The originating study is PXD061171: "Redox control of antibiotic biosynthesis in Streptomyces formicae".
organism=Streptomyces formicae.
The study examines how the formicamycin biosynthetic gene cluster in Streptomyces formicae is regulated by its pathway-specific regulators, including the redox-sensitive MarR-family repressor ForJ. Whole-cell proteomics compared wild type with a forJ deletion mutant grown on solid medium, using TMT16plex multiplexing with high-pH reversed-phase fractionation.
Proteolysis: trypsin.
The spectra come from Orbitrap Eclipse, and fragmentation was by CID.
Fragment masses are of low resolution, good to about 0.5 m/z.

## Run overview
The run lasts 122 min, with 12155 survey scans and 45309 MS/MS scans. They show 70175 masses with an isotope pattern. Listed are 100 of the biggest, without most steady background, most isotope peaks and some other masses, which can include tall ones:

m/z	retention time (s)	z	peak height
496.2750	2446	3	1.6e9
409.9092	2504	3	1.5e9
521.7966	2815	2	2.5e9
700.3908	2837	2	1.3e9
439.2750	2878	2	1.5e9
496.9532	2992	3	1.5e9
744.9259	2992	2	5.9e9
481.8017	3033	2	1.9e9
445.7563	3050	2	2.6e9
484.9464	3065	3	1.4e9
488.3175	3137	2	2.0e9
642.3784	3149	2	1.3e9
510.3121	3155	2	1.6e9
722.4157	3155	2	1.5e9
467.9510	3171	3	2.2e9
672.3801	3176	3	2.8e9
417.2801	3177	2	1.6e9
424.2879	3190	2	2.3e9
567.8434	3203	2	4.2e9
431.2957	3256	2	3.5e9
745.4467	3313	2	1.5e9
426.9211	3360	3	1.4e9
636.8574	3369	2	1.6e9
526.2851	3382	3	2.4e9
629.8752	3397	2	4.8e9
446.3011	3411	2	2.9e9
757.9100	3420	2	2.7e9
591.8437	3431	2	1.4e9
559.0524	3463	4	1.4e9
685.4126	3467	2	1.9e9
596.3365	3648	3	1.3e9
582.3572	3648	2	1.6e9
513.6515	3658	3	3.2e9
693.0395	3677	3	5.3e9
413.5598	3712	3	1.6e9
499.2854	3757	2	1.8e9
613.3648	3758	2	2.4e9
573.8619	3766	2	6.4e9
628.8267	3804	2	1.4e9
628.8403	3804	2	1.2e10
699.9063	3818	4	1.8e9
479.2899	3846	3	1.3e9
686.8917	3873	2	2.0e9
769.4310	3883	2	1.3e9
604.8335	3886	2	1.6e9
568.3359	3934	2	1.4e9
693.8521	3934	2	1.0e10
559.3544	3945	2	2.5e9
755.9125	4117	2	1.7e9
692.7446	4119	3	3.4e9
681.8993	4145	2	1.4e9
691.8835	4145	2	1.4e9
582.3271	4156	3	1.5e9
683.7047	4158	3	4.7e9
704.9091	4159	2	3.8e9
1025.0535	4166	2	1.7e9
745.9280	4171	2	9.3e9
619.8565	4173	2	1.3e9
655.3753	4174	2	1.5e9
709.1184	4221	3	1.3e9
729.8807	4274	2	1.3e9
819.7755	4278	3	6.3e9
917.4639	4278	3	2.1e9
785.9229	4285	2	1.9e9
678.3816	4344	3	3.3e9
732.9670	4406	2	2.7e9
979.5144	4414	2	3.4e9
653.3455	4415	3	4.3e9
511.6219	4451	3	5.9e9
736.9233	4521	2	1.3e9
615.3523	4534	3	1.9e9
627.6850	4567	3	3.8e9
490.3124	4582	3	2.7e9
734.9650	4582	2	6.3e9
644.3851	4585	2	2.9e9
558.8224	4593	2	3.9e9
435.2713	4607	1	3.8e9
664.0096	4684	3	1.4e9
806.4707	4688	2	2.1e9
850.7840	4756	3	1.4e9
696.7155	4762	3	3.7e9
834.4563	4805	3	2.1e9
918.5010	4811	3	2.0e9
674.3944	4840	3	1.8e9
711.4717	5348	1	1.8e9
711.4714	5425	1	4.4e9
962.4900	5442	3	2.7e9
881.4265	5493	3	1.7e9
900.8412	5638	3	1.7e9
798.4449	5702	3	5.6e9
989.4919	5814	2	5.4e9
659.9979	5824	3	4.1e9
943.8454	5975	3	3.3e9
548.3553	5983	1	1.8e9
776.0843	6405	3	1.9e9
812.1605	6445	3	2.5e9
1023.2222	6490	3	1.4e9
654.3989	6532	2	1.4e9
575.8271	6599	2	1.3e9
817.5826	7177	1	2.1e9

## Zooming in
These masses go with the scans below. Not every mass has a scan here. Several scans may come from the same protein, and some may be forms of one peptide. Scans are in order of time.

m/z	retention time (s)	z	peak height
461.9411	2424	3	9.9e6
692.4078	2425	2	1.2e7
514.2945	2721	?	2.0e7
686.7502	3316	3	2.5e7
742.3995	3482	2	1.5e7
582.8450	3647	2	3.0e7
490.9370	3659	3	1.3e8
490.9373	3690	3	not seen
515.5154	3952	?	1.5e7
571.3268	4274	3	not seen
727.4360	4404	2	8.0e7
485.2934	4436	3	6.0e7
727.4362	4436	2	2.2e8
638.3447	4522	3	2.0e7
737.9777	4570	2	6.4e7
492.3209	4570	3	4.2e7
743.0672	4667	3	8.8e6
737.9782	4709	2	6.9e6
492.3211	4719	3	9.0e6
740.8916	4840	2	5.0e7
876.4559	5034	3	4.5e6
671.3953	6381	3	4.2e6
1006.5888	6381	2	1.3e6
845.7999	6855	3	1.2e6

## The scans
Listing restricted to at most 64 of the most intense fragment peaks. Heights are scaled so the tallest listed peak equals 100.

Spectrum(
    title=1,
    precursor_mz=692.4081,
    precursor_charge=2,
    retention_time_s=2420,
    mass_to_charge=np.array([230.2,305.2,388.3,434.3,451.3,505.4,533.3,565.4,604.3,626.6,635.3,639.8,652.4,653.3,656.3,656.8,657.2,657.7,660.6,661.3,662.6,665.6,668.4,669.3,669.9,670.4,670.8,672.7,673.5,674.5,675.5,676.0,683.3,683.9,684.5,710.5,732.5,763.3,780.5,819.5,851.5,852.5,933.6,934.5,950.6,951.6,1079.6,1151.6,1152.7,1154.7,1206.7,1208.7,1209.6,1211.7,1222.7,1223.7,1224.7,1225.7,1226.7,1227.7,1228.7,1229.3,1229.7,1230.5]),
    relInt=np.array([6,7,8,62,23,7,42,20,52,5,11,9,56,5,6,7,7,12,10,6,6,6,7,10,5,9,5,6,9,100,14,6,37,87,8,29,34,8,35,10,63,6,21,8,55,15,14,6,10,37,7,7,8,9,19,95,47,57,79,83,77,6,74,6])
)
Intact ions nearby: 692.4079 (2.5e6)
Identified fragments:
| m/z | ion |
|---|---|
| 451.3 | y1 |
| 565.4 | y2 |
| 652.4 | y3 |
| 780.5 | y4 |
| 851.5 | y5 |
| 950.6 | y6 |
| 434.3 | b1 |
| 533.3 | b2 |
| 604.3 | b3 |
| 732.5 | b4 |
| 819.5 | b5 |
| 933.6 | b6 |
| 635.3 | y3-NH3 |
| 505.4 | a2 |
| 683.9 | precursor-H2O^2+ |
| 653.3 | y3 M+1 |
| 852.5 | y5 M+1 |
| 934.5 | b6 M+1 |
| 951.6 | y6 M+1 |
Match: [TMTpro]-EVAQSNK[TMTpro]
Confidence: confident, 99%
Could also be: nothing close

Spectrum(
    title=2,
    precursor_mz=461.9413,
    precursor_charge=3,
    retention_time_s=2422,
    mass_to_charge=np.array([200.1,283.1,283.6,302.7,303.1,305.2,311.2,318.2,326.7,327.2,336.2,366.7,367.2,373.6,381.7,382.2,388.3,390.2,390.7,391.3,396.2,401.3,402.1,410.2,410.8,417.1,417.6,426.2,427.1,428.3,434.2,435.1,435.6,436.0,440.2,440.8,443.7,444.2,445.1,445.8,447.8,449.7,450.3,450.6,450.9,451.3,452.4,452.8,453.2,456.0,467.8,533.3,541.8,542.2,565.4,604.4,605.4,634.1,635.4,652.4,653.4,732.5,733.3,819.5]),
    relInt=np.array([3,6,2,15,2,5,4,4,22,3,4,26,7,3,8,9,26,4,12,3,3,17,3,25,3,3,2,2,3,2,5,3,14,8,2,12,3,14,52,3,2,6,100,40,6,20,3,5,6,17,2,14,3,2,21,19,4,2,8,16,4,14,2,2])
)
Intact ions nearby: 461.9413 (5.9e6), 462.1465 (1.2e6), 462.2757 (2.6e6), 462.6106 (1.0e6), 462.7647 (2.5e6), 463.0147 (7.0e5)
Same neutral mass as scan 1, at another charge and at about the same time. The peaks in common include that scan's b1, b2, b3, b4, b5, y1, y2 and y3.
Identified fragments:
| m/z | ion |
|---|---|
| 451.3 | y1 |
| 565.4 | y2 |
| 652.4 | y3 |
| 326.7 | y3^2+ |
| 390.7 | y4^2+ |
| 434.2 | b1 |
| 533.3 | b2 |
| 604.4 | b3 |
| 302.7 | b3^2+ |
| 732.5 | b4 |
| 366.7 | b4^2+ |
| 819.5 | b5 |
| 410.2 | b5^2+ |
| 635.4 | y3-NH3 |
| 401.3 | b5-H2O^2+ |
| 382.2 | y4-NH3^2+ or y4-H2O^2+ |
| 456.0 | precursor-H2O^3+ |
| 452.4 | y1 M+1 |
| 605.4 | b3 M+1 |
| 653.4 | y3 M+1 |
Match: [TMTpro]-EVAQSNK[TMTpro]
Confidence: confident, 99%
Could also be: nothing close

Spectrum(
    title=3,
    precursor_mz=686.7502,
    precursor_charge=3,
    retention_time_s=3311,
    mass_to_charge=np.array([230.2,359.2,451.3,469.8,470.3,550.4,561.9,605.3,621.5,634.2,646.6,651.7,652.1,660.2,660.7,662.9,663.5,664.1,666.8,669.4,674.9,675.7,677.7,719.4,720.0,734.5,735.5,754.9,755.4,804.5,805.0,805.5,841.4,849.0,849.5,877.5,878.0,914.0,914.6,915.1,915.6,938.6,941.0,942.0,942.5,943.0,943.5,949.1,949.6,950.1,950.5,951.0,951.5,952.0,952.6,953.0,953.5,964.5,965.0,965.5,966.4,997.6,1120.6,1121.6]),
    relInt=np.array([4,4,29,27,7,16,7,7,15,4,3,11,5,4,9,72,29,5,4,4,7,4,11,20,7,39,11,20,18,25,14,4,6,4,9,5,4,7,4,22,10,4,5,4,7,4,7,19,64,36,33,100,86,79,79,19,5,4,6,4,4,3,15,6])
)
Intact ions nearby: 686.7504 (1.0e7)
Identified fragments:
| m/z | ion |
|---|---|
| 451.3 | y1 |
| 550.4 | y2 |
| 621.5 | y3 |
| 734.5 | y4 |
| 849.5 | y5 |
| 1120.6 | y8 |
| 849.0 | y11^2+ |
| 938.6 | b4 |
| 469.8 | b4^2+ |
| 561.9 | b6^2+ |
| 662.9 | b8^2+ |
| 719.4 | b9^2+ |
| 754.9 | b10^2+ |
| 804.5 | b11^2+ |
| 735.5 | y4 M+1 |
| 1121.6 | y8 M+1 |
Match: [TMTpro]-GSGK[TMTpro]PSSDLAVK[TMTpro]
Confidence: confident, 99%
Could also be: nothing close

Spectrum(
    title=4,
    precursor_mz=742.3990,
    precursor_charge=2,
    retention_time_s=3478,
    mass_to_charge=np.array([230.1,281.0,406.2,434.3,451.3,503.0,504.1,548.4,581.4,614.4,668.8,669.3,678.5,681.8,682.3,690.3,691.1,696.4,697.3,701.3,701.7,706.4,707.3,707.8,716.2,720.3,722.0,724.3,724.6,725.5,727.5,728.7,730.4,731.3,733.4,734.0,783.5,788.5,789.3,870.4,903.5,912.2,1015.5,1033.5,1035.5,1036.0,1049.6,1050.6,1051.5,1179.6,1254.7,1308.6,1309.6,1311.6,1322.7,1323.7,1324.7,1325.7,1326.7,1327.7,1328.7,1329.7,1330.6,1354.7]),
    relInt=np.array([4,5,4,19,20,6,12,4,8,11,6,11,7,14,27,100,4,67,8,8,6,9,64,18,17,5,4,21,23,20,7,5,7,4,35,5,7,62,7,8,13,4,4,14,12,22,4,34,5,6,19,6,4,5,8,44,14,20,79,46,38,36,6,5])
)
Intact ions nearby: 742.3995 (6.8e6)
Identified fragments:
| m/z | ion |
|---|---|
| 451.3 | y1 |
| 614.4 | y2 |
| 701.3 | y3 |
| 788.5 | y4 |
| 903.5 | y5 |
| 1050.6 | y6 |
| 434.3 | b1 |
| 581.4 | b2 |
| 696.4 | b3 |
| 783.5 | b4 |
| 870.4 | b5 |
| 1033.5 | b6 |
| 678.5 | b3-H2O |
| 1015.5 | b6-H2O |
| 406.2 | a1 |
| 733.4 | precursor-H2O^2+ |
| 697.3 | b3 M+1 |
| 789.3 | y4 M+1 |
| 1051.5 | y6 M+1 |
Match: [TMTpro]-EFDSSYK[TMTpro]
Confidence: confident, 99%
Could also be: nothing close

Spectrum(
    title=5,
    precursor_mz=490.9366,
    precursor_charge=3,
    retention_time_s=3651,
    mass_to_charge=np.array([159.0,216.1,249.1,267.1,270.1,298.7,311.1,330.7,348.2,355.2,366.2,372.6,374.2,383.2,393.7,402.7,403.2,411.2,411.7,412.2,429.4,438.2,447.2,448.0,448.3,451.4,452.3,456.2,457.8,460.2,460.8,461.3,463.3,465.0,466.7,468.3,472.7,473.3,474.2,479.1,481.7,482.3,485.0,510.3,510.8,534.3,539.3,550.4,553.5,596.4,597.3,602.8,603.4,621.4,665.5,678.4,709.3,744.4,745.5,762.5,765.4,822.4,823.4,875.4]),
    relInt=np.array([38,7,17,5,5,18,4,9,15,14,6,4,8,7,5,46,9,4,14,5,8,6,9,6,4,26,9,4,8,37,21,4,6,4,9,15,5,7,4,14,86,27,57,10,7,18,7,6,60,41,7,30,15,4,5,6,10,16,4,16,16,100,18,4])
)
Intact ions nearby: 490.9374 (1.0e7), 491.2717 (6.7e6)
Identified fragments:
| m/z | ion |
|---|---|
| 468.3 | y4 |
| 539.3 | y5 |
| 596.4 | y6 |
| 298.7 | y6^2+ |
| 709.3 | y7 |
| 355.2 | y7^2+ |
| 822.4 | y8 |
| 411.7 | y8^2+ |
| 460.2 | y9^2+ |
| 553.5 | y10^2+ |
| 602.8 | y11^2+ |
| 267.1 | b2 |
| 366.2 | b3 |
| 762.5 | b6 |
| 875.4 | b7 |
| 438.2 | b7^2+ |
| 466.7 | b8^2+ |
| 249.1 | b2-H2O |
| 348.2 | b3-H2O |
| 534.3 | b4-H2O |
| 744.4 | b6-H2O |
| 457.8 | b8-H2O^2+ |
| 621.4 | a5 |
| 451.4 | y4-NH3 or y9-H2O^2+ |
| 485.0 | precursor-H2O^3+ |
| 159.0 | imm(W) |
| 597.3 | y6 M+1 |
| 745.5 | b6-H2O M+1 |
| 823.4 | y8 M+1 |
Match: EHVWPLIGAGHVR
Confidence: confident, 99%
Could also be: nothing close

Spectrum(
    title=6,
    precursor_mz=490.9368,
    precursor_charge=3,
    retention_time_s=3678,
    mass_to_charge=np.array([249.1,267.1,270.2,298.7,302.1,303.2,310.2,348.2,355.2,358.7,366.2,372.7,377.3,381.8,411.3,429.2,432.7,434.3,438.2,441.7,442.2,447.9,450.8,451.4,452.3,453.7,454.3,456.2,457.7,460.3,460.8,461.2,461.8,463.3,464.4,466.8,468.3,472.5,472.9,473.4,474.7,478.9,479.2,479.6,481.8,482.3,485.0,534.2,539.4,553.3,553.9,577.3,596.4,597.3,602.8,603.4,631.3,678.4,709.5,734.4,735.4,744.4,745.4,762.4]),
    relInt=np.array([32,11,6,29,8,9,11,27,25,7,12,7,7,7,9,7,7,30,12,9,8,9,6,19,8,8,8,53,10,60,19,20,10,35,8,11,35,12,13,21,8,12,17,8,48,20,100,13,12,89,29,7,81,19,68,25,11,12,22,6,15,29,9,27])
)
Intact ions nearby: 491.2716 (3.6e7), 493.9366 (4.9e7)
The same precursor as scan 5 and at about the same time. Recurring here: scan 5's y5, y6, y6^2+, y7, y7^2+, y9^2+, y10^2+ and y11^2+.
Identified fragments:
| m/z | ion |
|---|---|
| 411.3 | y3 |
| 468.3 | y4 |
| 539.4 | y5 |
| 270.2 | y5^2+ |
| 596.4 | y6 |
| 298.7 | y6^2+ |
| 709.5 | y7 |
| 355.2 | y7^2+ |
| 460.3 | y9^2+ |
| 553.3 | y10^2+ |
| 602.8 | y11^2+ |
| 267.1 | b2 |
| 366.2 | b3 |
| 762.4 | b6 |
| 381.8 | b6^2+ |
| 466.8 | b8^2+ |
| 249.1 | b2-H2O |
| 348.2 | b3-H2O |
| 534.2 | b4-H2O |
| 631.3 | b5-H2O |
| 372.7 | b6-H2O^2+ |
| 485.0 | precursor-H2O^3+ |
| 597.3 | y6 M+1 |
Match: EHVWPLIGAGHVR
Confidence: confident, 99%
Could also be: nothing close

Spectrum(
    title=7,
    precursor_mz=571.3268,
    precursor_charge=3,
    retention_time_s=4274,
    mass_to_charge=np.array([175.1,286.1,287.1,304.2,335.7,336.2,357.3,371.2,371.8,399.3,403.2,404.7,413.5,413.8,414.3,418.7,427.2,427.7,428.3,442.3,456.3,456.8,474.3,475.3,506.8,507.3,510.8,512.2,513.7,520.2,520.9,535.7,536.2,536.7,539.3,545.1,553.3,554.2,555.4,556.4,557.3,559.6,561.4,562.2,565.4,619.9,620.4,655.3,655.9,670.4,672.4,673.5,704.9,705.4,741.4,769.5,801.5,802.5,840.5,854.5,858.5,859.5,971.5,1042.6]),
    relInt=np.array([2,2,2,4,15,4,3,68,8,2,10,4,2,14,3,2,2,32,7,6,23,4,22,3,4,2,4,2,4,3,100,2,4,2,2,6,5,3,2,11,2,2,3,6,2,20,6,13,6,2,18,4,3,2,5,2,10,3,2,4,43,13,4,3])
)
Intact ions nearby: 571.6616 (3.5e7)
Identified fragments:
| m/z | ion |
|---|---|
| 175.1 | y1 |
| 304.2 | y2 |
| 403.2 | y3 |
| 474.3 | y4 |
| 672.4 | y6 |
| 801.5 | y7 |
| 858.5 | y8 |
| 971.5 | y9 |
| 1042.6 | y10 |
| 442.3 | b1 |
| 670.4 | b3 |
| 335.7 | b3^2+ |
| 741.4 | b4 |
| 371.2 | b4^2+ |
| 854.5 | b5 |
| 427.7 | b5^2+ |
| 520.9 | b7^2+ |
| 619.9 | b9^2+ |
| 655.3 | b10^2+ |
| 704.9 | b11^2+ |
| 769.5 | b12^2+ |
| 286.1 | y2-H2O |
| 556.4 | y5-NH3 |
| 414.3 | a1 |
| 456.3 | b6^2+ or y4-H2O |
| 475.3 | y4 M+1 |
| 557.3 | y5-NH3 M+1 |
| 673.5 | y6 M+1 |
| 802.5 | y7 M+1 |
| 859.5 | y8 M+1 |
Match: [TMTpro]-HLDALGEVVAVER
Confidence: confident, 99%
Could also be: nothing close

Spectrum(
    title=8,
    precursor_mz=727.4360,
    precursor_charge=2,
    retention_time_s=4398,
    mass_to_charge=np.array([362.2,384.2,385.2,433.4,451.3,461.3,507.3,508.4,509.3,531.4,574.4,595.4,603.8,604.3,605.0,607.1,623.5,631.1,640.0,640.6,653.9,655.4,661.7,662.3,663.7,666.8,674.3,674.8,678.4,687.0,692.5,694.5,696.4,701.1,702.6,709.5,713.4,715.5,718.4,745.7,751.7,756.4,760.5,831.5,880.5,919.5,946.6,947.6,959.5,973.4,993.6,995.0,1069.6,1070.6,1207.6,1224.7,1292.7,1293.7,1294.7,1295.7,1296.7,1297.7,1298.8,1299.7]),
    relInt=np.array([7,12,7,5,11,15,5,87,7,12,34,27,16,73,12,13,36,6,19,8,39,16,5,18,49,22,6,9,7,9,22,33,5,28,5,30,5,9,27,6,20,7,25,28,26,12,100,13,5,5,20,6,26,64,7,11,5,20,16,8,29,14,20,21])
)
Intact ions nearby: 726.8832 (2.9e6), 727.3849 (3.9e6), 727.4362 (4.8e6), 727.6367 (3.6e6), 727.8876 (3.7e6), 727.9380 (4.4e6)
Identified fragments:
| m/z | ion |
|---|---|
| 451.3 | y1 |
| 508.4 | y2 |
| 623.5 | y3 |
| 694.5 | y4 |
| 880.5 | y5 |
| 993.6 | y6 |
| 362.2 | b1 |
| 461.3 | b2 |
| 574.4 | b3 |
| 760.5 | b4 |
| 831.5 | b5 |
| 946.6 | b6 |
| 718.4 | precursor-H2O^2+ |
| 509.3 | y2 M+1 |
| 947.6 | b6 M+1 |
Match: [TMTpro]-GVLWADGK[TMTpro]
Confidence: confident, 99%
Could also be: nothing close

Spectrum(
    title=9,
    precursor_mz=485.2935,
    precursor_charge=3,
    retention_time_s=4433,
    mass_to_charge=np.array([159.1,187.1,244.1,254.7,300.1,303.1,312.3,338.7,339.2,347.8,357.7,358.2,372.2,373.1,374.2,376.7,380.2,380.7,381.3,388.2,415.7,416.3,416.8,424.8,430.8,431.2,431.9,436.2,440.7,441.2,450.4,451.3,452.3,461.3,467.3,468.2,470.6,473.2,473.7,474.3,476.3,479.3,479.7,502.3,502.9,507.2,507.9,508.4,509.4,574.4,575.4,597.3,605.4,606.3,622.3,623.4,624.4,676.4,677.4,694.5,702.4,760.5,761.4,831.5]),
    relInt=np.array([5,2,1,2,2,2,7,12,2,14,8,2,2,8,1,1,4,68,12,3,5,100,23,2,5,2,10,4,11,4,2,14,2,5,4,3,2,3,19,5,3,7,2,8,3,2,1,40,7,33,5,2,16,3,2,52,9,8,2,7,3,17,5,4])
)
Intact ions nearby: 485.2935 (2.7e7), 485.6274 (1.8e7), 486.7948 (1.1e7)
Same neutral mass as scan 8, in a different charge state. Shared peaks include scan 8's b2, b3, b4, b5, y1, y2, y3 and y4.
Identified fragments:
| m/z | ion |
|---|---|
| 451.3 | y1 |
| 508.4 | y2 |
| 623.4 | y3 |
| 312.3 | y3^2+ |
| 694.5 | y4 |
| 347.8 | y4^2+ |
| 440.7 | y5^2+ |
| 461.3 | b2 |
| 574.4 | b3 |
| 760.5 | b4 |
| 380.7 | b4^2+ |
| 831.5 | b5 |
| 416.3 | b5^2+ |
| 473.7 | b6^2+ |
| 502.3 | b7^2+ |
| 605.4 | y3-H2O |
| 676.4 | y4-H2O |
| 338.7 | y4-H2O^2+ |
| 431.9 | y5-H2O^2+ |
| 159.1 | imm(W) |
| 452.3 | y1 M+1 |
| 509.4 | y2 M+1 |
| 575.4 | b3 M+1 |
| 606.3 | y3-H2O M+1 |
| 624.4 | y3 M+1 |
| 677.4 | y4-H2O M+1 |
| 761.4 | b4 M+1 |
Match: [TMTpro]-GVLWADGK[TMTpro]
Confidence: confident, 99%
Could also be: nothing close

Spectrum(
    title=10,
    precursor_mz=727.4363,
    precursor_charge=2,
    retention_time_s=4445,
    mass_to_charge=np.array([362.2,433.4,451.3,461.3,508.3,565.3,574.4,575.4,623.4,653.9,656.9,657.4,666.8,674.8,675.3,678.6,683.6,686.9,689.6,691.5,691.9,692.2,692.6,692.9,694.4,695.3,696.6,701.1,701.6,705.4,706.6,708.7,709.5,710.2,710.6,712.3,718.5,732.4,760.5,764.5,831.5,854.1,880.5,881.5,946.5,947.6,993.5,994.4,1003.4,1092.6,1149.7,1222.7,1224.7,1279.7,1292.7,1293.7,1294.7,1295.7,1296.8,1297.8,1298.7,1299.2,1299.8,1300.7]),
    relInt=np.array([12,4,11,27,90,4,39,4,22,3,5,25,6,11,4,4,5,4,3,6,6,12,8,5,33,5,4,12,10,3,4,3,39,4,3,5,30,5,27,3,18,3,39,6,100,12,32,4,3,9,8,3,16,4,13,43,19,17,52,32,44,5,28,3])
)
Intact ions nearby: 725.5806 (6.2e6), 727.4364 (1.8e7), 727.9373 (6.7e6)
Same precursor as scan 8. The peaks in common include scan 8's b5, b6, y1, y2, y3, y4, y5 and y6.
Identified fragments:
| m/z | ion |
|---|---|
| 451.3 | y1 |
| 508.3 | y2 |
| 623.4 | y3 |
| 694.4 | y4 |
| 880.5 | y5 |
| 993.5 | y6 |
| 1092.6 | y7 |
| 362.2 | b1 |
| 461.3 | b2 |
| 574.4 | b3 |
| 760.5 | b4 |
| 831.5 | b5 |
| 946.5 | b6 |
| 1003.4 | b7 |
| 718.5 | precursor-H2O^2+ |
| 575.4 | b3 M+1 |
| 695.3 | y4 M+1 |
| 881.5 | y5 M+1 |
| 947.6 | b6 M+1 |
| 994.4 | y6 M+1 |
Match: [TMTpro]-GVLWADGK[TMTpro]
Confidence: confident, 99%
Could also be: nothing close

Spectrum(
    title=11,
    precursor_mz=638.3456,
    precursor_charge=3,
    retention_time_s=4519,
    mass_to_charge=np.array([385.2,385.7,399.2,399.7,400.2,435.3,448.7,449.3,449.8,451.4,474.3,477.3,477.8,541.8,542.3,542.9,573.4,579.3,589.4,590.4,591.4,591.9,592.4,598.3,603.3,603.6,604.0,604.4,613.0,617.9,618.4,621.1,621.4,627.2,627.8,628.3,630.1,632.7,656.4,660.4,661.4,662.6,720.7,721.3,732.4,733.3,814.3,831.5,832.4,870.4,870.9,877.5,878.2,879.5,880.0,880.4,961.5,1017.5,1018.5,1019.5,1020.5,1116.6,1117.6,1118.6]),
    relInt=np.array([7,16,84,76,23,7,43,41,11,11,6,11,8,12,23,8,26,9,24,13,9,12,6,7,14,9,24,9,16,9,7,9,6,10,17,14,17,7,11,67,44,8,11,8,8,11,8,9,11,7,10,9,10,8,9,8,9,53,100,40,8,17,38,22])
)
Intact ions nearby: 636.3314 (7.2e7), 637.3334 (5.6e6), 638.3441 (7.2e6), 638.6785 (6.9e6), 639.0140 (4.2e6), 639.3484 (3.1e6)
Identified fragments:
| m/z | ion |
|---|---|
| 474.3 | y3 |
| 603.3 | y4 |
| 732.4 | y5 |
| 831.5 | y6 |
| 1017.5 | y8 |
| 1116.6 | y9 |
| 589.4 | b4 |
| 660.4 | b5 |
| 399.2 | b6^2+ |
| 448.7 | b7^2+ |
| 477.3 | b8^2+ |
| 541.8 | b9^2+ |
| 814.3 | y6-NH3 |
| 618.4 | y10-H2O^2+ |
| 632.7 | precursor-H2O^3+ |
Match: [TMTpro]-AAAAAHVGEVEEWLR
Confidence: confident, 99%
Could also be: nothing close

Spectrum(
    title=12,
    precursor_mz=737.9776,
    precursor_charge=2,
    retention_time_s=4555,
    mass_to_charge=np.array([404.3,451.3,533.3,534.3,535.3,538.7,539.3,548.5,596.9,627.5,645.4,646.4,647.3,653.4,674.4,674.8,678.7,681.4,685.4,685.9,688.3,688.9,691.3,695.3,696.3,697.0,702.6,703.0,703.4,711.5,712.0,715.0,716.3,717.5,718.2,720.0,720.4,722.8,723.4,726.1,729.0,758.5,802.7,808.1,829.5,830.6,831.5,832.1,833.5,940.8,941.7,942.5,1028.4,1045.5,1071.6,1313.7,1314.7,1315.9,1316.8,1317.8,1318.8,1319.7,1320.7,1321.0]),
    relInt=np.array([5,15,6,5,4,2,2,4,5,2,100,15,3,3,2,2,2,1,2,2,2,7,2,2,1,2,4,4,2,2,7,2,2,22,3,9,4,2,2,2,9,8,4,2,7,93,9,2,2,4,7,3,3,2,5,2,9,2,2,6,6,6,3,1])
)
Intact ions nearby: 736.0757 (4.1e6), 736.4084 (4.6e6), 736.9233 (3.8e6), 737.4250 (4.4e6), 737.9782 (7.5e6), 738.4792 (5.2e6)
Identified fragments:
| m/z | ion |
|---|---|
| 451.3 | y1 |
| 548.5 | y2 |
| 645.4 | y3 |
| 758.5 | y4 |
| 829.5 | y5 |
| 1071.6 | y7 |
| 404.3 | b1 |
| 533.3 | b2 |
| 646.4 | b3 |
| 717.5 | b4 |
| 830.6 | b5 |
| 627.5 | y3-H2O |
| 729.0 | precursor-H2O^2+ |
| 647.3 | b3 M+1 |
| 831.5 | b5 M+1 |
Match: [TMTpro]-VELAIPPK[TMTpro]
Confidence: confident, 99%
Could also be: nothing close

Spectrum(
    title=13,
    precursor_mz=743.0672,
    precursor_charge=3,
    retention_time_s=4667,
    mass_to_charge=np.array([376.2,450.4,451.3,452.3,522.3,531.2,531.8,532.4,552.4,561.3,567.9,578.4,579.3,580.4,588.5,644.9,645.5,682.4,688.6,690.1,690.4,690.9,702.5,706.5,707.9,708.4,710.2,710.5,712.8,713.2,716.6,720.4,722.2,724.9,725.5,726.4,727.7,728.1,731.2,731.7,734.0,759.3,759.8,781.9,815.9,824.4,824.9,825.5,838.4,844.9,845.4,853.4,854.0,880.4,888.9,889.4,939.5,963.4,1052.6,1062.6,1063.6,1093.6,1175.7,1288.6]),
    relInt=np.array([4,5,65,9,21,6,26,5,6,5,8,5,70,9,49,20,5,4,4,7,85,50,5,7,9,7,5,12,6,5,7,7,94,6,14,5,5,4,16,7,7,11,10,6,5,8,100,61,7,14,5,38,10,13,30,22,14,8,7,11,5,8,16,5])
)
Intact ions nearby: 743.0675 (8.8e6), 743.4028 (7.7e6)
Identified fragments:
| m/z | ion |
|---|---|
| 451.3 | y1 |
| 522.3 | y2 |
| 579.3 | y3 |
| 710.5 | y4 |
| 824.4 | y5 |
| 939.5 | y6 |
| 1052.6 | y7 |
| 690.4 | y10^2+ |
| 376.2 | b1 |
| 720.4 | b5 |
| 963.4 | b8 |
| 1062.6 | b9 |
| 531.8 | b9^2+ |
| 1175.7 | b10 |
| 588.5 | b10^2+ |
| 1288.6 | b11 |
| 644.9 | b11^2+ |
| 759.8 | b13^2+ |
| 824.9 | b14^2+ |
| 853.4 | b15^2+ |
| 888.9 | b16^2+ |
| 561.3 | y3-H2O |
| 815.9 | b14-H2O^2+ |
| 880.4 | b16-H2O^2+ or b16-NH3^2+ |
| 452.3 | y1 M+1 |
| 580.4 | y3 M+1 |
| 1063.6 | b9 M+1 |
Match: [TMTpro]-ATDGAGADVILDNMGAK[TMTpro]
Confidence: confident, 99%
Could also be: nothing close

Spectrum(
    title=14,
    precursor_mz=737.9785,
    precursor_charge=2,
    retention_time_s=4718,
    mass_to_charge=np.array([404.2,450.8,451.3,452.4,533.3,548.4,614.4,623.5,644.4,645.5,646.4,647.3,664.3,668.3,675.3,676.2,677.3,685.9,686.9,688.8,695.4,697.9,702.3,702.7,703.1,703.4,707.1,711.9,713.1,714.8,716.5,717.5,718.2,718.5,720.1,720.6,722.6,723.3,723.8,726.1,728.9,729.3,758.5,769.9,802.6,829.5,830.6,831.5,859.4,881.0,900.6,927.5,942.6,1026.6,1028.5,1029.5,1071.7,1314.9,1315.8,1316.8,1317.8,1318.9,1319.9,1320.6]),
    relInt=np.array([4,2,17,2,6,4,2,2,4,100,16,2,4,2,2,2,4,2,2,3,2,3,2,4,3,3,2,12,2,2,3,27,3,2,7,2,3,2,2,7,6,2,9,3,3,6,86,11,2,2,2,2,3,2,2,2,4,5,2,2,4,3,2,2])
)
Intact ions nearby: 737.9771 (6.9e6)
The same precursor as scan 12, but 3 min later. The peaks in common include scan 12's b4, b5, y1, y2, y3, y4, y5 and y7.
Identified fragments:
| m/z | ion |
|---|---|
| 451.3 | y1 |
| 548.4 | y2 |
| 645.5 | y3 |
| 758.5 | y4 |
| 829.5 | y5 |
| 942.6 | y6 |
| 1071.7 | y7 |
| 404.2 | b1 |
| 533.3 | b2 |
| 646.4 | b3 |
| 717.5 | b4 |
| 830.6 | b5 |
| 802.6 | a5 |
| 452.4 | y1 M+1 |
| 647.3 | b3 M+1 |
| 831.5 | b5 M+1 |
Match: [TMTpro]-VELAIPPK[TMTpro]
Confidence: confident, 99%
Could also be: nothing close

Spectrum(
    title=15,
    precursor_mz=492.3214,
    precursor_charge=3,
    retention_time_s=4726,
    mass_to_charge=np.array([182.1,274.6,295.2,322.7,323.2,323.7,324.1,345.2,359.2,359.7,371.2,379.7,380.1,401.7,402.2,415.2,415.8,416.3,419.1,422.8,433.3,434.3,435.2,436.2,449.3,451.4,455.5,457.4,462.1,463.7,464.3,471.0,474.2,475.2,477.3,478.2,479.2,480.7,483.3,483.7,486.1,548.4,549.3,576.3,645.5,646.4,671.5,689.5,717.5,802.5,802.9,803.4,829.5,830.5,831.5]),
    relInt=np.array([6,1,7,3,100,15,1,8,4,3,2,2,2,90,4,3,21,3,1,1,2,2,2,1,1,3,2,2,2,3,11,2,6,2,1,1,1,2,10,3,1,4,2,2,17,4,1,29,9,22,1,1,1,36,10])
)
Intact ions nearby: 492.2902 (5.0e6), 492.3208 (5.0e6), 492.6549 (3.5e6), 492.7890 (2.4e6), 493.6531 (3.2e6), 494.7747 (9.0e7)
Same neutral mass as scan 14, at another charge and at about the same time. Recurring here: that scan's b4, b5, y1, y2 and y3.
Identified fragments:
| m/z | ion |
|---|---|
| 451.4 | y1 |
| 548.4 | y2 |
| 645.5 | y3 |
| 323.2 | y3^2+ |
| 415.2 | y5^2+ |
| 717.5 | b4 |
| 359.2 | b4^2+ |
| 830.5 | b5 |
| 464.3 | b6^2+ |
| 689.5 | a4 |
| 549.3 | y2 M+1 |
| 831.5 | b5 M+1 |
Match: [TMTpro]-VELAIPPK[TMTpro]
Confidence: confident, 99%
Could also be: nothing close

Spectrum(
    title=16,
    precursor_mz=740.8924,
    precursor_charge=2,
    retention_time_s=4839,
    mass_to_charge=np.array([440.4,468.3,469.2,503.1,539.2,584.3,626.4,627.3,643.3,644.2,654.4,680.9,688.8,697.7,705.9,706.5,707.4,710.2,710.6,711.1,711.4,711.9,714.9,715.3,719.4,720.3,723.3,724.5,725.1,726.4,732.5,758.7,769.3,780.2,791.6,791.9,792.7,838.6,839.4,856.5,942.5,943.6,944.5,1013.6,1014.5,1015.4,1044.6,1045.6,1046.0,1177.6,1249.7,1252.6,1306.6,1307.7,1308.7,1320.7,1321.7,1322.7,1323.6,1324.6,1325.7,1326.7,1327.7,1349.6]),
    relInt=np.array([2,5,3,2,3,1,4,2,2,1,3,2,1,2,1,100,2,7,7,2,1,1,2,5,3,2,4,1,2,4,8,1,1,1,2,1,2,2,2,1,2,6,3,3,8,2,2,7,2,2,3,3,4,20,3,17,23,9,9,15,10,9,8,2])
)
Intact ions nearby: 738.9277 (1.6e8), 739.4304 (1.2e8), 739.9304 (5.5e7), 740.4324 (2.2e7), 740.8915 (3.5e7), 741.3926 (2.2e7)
Identified fragments:
| m/z | ion |
|---|---|
| 1013.6 | y9 |
| 468.3 | b1 |
| 539.2 | b2 |
| 626.4 | b3 |
| 943.6 | b6 |
| 1306.6 | b9 |
| 440.4 | a1 |
| 627.3 | b3 M+1 |
| 944.5 | b6 M+1 |
Match: [TMTpro]-YASIGFTFDR
Confidence: probable, 90%
Could also be: nothing close

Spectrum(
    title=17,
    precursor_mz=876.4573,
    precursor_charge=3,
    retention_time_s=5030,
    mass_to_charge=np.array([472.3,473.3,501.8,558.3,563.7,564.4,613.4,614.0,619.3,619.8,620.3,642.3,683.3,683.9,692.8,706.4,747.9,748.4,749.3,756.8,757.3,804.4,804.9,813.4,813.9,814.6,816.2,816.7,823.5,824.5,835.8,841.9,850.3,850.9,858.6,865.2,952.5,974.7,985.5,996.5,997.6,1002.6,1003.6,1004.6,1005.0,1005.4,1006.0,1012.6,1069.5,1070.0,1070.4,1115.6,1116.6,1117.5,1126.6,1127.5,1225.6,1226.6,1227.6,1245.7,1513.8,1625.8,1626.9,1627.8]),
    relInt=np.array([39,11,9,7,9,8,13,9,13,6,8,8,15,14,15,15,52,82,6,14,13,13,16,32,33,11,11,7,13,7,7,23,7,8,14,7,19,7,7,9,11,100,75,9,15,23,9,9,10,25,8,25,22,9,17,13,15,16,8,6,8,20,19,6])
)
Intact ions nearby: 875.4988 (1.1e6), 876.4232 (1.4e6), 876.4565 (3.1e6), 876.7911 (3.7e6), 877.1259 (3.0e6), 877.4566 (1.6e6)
Identified fragments:
| m/z | ion |
|---|---|
| 472.3 | y4 |
| 619.3 | y5 |
| 706.4 | y6 |
| 1002.6 | y9 |
| 501.8 | y9^2+ |
| 1115.6 | y10 |
| 558.3 | y10^2+ |
| 816.2 | y15^2+ |
| 997.6 | b6 |
| 1126.6 | b7 |
| 1225.6 | b8 |
| 756.8 | b11^2+ |
| 1625.8 | b12 |
| 813.4 | b12^2+ |
| 1005.4 | b16^2+ |
| 985.5 | y9-NH3 |
| 683.3 | b10-H2O^2+ |
| 747.9 | b11-H2O^2+ |
| 804.4 | b12-H2O^2+ |
| 952.5 | b15-H2O^2+ |
| 473.3 | y4 M+1 |
| 1003.6 | y9 M+1 |
| 1116.6 | y10 M+1 |
| 1127.5 | b7 M+1 |
| 1626.9 | b12 M+1 |
Match: [TMTpro]-ISYDDVEVGTELPAQSFPVTR
Confidence: probable, 90%
Could also be: nothing close

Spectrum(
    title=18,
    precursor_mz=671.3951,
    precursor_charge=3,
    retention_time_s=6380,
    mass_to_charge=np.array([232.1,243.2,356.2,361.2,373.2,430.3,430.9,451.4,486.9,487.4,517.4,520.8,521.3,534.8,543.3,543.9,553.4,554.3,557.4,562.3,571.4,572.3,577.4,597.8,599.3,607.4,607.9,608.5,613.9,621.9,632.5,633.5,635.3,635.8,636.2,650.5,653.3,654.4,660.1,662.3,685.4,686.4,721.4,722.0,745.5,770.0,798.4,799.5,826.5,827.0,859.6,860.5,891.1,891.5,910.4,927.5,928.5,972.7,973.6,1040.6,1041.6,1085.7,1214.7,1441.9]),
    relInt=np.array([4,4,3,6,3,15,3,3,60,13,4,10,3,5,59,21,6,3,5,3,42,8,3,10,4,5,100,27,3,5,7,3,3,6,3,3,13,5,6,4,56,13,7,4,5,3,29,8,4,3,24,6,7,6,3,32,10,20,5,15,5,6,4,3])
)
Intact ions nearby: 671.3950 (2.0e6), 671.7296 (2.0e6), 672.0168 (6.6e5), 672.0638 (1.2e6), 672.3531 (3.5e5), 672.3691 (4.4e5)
Identified fragments:
| m/z | ion |
|---|---|
| 232.1 | y2 |
| 361.2 | y3 |
| 571.4 | y5 |
| 685.4 | y6 |
| 798.4 | y7 |
| 927.5 | y8 |
| 1040.6 | y9 |
| 520.8 | y9^2+ |
| 577.4 | y10^2+ |
| 517.4 | b2 |
| 632.5 | b3 |
| 745.5 | b4 |
| 859.6 | b5 |
| 430.3 | b5^2+ |
| 972.7 | b6 |
| 486.9 | b6^2+ |
| 1085.7 | b7 |
| 543.3 | b7^2+ |
| 1214.7 | b8 |
| 607.9 | b8^2+ |
| 1441.9 | b10 |
| 770.0 | b11^2+ |
| 826.5 | b12^2+ |
| 891.1 | b13^2+ |
| 553.4 | y5-H2O |
| 572.3 | y5 M+1 |
| 633.5 | b3 M+1 |
| 686.4 | y6 M+1 |
| 799.5 | y7 M+1 |
| 860.5 | b5 M+1 |
| 928.5 | y8 M+1 |
| 973.6 | b6 M+1 |
| 1041.6 | y9 M+1 |
Match: [TMTpro]-LVDLNLLELNPLEGR
Confidence: confident, 99%
Could also be: nothing close

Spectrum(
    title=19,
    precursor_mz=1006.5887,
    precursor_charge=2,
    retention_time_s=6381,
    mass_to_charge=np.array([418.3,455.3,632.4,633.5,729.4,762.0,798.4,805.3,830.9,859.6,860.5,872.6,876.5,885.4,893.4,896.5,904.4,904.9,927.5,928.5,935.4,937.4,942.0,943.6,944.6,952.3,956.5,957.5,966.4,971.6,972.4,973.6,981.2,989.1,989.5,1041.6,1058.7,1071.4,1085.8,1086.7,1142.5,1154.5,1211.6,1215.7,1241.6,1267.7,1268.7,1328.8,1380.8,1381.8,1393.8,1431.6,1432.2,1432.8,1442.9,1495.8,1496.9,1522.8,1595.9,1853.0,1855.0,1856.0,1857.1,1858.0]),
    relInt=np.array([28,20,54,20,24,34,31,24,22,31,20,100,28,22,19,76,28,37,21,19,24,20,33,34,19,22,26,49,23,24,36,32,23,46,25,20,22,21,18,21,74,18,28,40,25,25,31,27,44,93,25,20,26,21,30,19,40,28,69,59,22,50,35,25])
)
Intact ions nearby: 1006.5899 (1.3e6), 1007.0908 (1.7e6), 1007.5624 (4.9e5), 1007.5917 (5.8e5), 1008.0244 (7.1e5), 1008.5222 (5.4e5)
The same neutral mass as scan 18, in a different charge state and at about the same time. Shared peaks include scan 18's b3, b5, b7, y7 and y8.
Identified fragments:
| m/z | ion |
|---|---|
| 798.4 | y7 |
| 927.5 | y8 |
| 1267.7 | y11 |
| 1380.8 | y12 |
| 1495.8 | y13 |
| 418.3 | b1 |
| 632.4 | b3 |
| 859.6 | b5 |
| 1085.8 | b7 |
| 455.3 | y8-H2O^2+ |
| 633.5 | b3 M+1 |
| 860.5 | b5 M+1 |
Match: [TMTpro]-LVDLNLLELNPLEGR
Confidence: probable, 90%
Could also be: nothing close

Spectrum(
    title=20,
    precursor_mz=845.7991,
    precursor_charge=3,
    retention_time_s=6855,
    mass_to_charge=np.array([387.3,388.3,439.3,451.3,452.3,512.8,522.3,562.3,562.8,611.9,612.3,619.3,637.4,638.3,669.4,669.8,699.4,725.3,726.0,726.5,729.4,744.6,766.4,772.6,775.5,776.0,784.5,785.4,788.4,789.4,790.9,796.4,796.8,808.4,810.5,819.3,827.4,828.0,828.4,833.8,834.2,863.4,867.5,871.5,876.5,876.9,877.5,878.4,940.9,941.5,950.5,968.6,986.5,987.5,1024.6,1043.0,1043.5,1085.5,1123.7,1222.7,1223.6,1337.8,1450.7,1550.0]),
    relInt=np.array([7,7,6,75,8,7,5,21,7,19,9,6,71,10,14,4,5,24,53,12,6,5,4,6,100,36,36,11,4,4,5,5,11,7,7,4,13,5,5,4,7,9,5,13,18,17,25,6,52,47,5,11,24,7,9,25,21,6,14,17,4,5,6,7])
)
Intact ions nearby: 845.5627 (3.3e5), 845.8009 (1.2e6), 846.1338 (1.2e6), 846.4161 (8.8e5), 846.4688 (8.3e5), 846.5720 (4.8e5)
Identified fragments:
| m/z | ion |
|---|---|
| 451.3 | y1 |
| 522.3 | y2 |
| 637.4 | y3 |
| 784.5 | y4 |
| 871.5 | y5 |
| 986.5 | y6 |
| 1085.5 | y7 |
| 877.5 | b6 |
| 1024.6 | b7 |
| 1123.7 | b8 |
| 562.3 | b8^2+ |
| 1222.7 | b9 |
| 611.9 | b9^2+ |
| 1337.8 | b10 |
| 669.4 | b10^2+ |
| 1450.7 | b11 |
| 726.0 | b11^2+ |
| 1550.0 | b12 |
| 775.5 | b12^2+ |
| 876.5 | b14^2+ |
| 1043.0 | b17^2+ |
| 619.3 | y3-H2O |
| 968.6 | y6-H2O |
| 867.5 | b14-H2O^2+ |
| 940.9 | b15-H2O^2+ |
| 452.3 | y1 M+1 |
| 638.3 | y3 M+1 |
| 785.4 | y4 M+1 |
| 878.4 | b6 M+1 |
| 987.5 | y6 M+1 |
| 1223.6 | b9 M+1 |
Match: [TMTpro]-GSDTLVFVVDLVDSFN[Deamidated]AK[TMTpro]
Confidence: confident, 98%
Could also be: nothing close

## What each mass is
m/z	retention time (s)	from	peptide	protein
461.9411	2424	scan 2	[TMTpro]-EVAQSNK[TMTpro]	peptidylprolyl isomerase (A0A291Q428)
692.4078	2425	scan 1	[TMTpro]-EVAQSNK[TMTpro]	peptidylprolyl isomerase (A0A291Q428)
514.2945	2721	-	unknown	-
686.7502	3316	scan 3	[TMTpro]-GSGK[TMTpro]PSSDLAVK[TMTpro]	peptidylprolyl isomerase (A0A291Q428)
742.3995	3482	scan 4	[TMTpro]-EFDSSYK[TMTpro]	peptidylprolyl isomerase (A0A291Q428)
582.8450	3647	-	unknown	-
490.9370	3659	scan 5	EHVWPLIGAGHVR	Quinone oxidoreductase (A0A291QCE0)
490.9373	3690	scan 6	EHVWPLIGAGHVR	Quinone oxidoreductase (A0A291QCE0)
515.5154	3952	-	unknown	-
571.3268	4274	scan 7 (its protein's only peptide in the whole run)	[TMTpro]-HLDALGEVVAVER	Putative phosphatase (A0A291Q9S3) (rests on one peptide)
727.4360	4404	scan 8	[TMTpro]-GVLWADGK[TMTpro]	peptidylprolyl isomerase (A0A291Q428)
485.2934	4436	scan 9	[TMTpro]-GVLWADGK[TMTpro]	peptidylprolyl isomerase (A0A291Q428)
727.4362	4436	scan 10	[TMTpro]-GVLWADGK[TMTpro]	peptidylprolyl isomerase (A0A291Q428)
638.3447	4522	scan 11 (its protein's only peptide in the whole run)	[TMTpro]-AAAAAHVGEVEEWLR	HTH gntR-type domain-containing protein (A0A291QLL9) (rests on one peptide)
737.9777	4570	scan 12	[TMTpro]-VELAIPPK[TMTpro]	peptidylprolyl isomerase (A0A291Q428)
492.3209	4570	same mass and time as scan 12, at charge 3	[TMTpro]-VELAIPPK[TMTpro]	peptidylprolyl isomerase (A0A291Q428)
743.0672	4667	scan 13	[TMTpro]-ATDGAGADVILDNMGAK[TMTpro]	Quinone oxidoreductase (A0A291QCE0)
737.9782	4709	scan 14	[TMTpro]-VELAIPPK[TMTpro]	peptidylprolyl isomerase (A0A291Q428)
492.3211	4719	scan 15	[TMTpro]-VELAIPPK[TMTpro]	peptidylprolyl isomerase (A0A291Q428)
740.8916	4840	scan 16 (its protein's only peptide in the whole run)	[TMTpro]-YASIGFTFDR	Erythromycin esterase (A0A291Q4P6) (rests on one peptide)
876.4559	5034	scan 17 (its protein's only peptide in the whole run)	[TMTpro]-ISYDDVEVGTELPAQSFPVTR	MaoC family protein (A0A291QDZ2) (rests on one peptide)
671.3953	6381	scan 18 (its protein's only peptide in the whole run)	[TMTpro]-LVDLNLLELNPLEGR	Putative regulatory protein (A0A291Q1S0) (rests on one peptide)
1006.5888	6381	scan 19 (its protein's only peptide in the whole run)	[TMTpro]-LVDLNLLELNPLEGR	Putative regulatory protein (A0A291Q1S0) (rests on one peptide)
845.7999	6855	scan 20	[TMTpro]-GSDTLVFVVDLVDSFN[Deamidated]AK[TMTpro]	peptidylprolyl isomerase (A0A291Q428)

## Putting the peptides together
- Scans 1, 2, 3, 4, 8, 9, 10, 12, 14, 15 and 20: 6 peptides of peptidylprolyl isomerase (KY5_1441c, A0A291Q428). These scans cover residues 71-82, 149-156, 171-188, 195-201 and 253-267 of its 331 residues.
- Scans 5, 6 and 13: 2 peptides of Quinone oxidoreductase (KY5_4126, A0A291QCE0). These scans cover residues 203-219 and 281-293 of its 325 residues.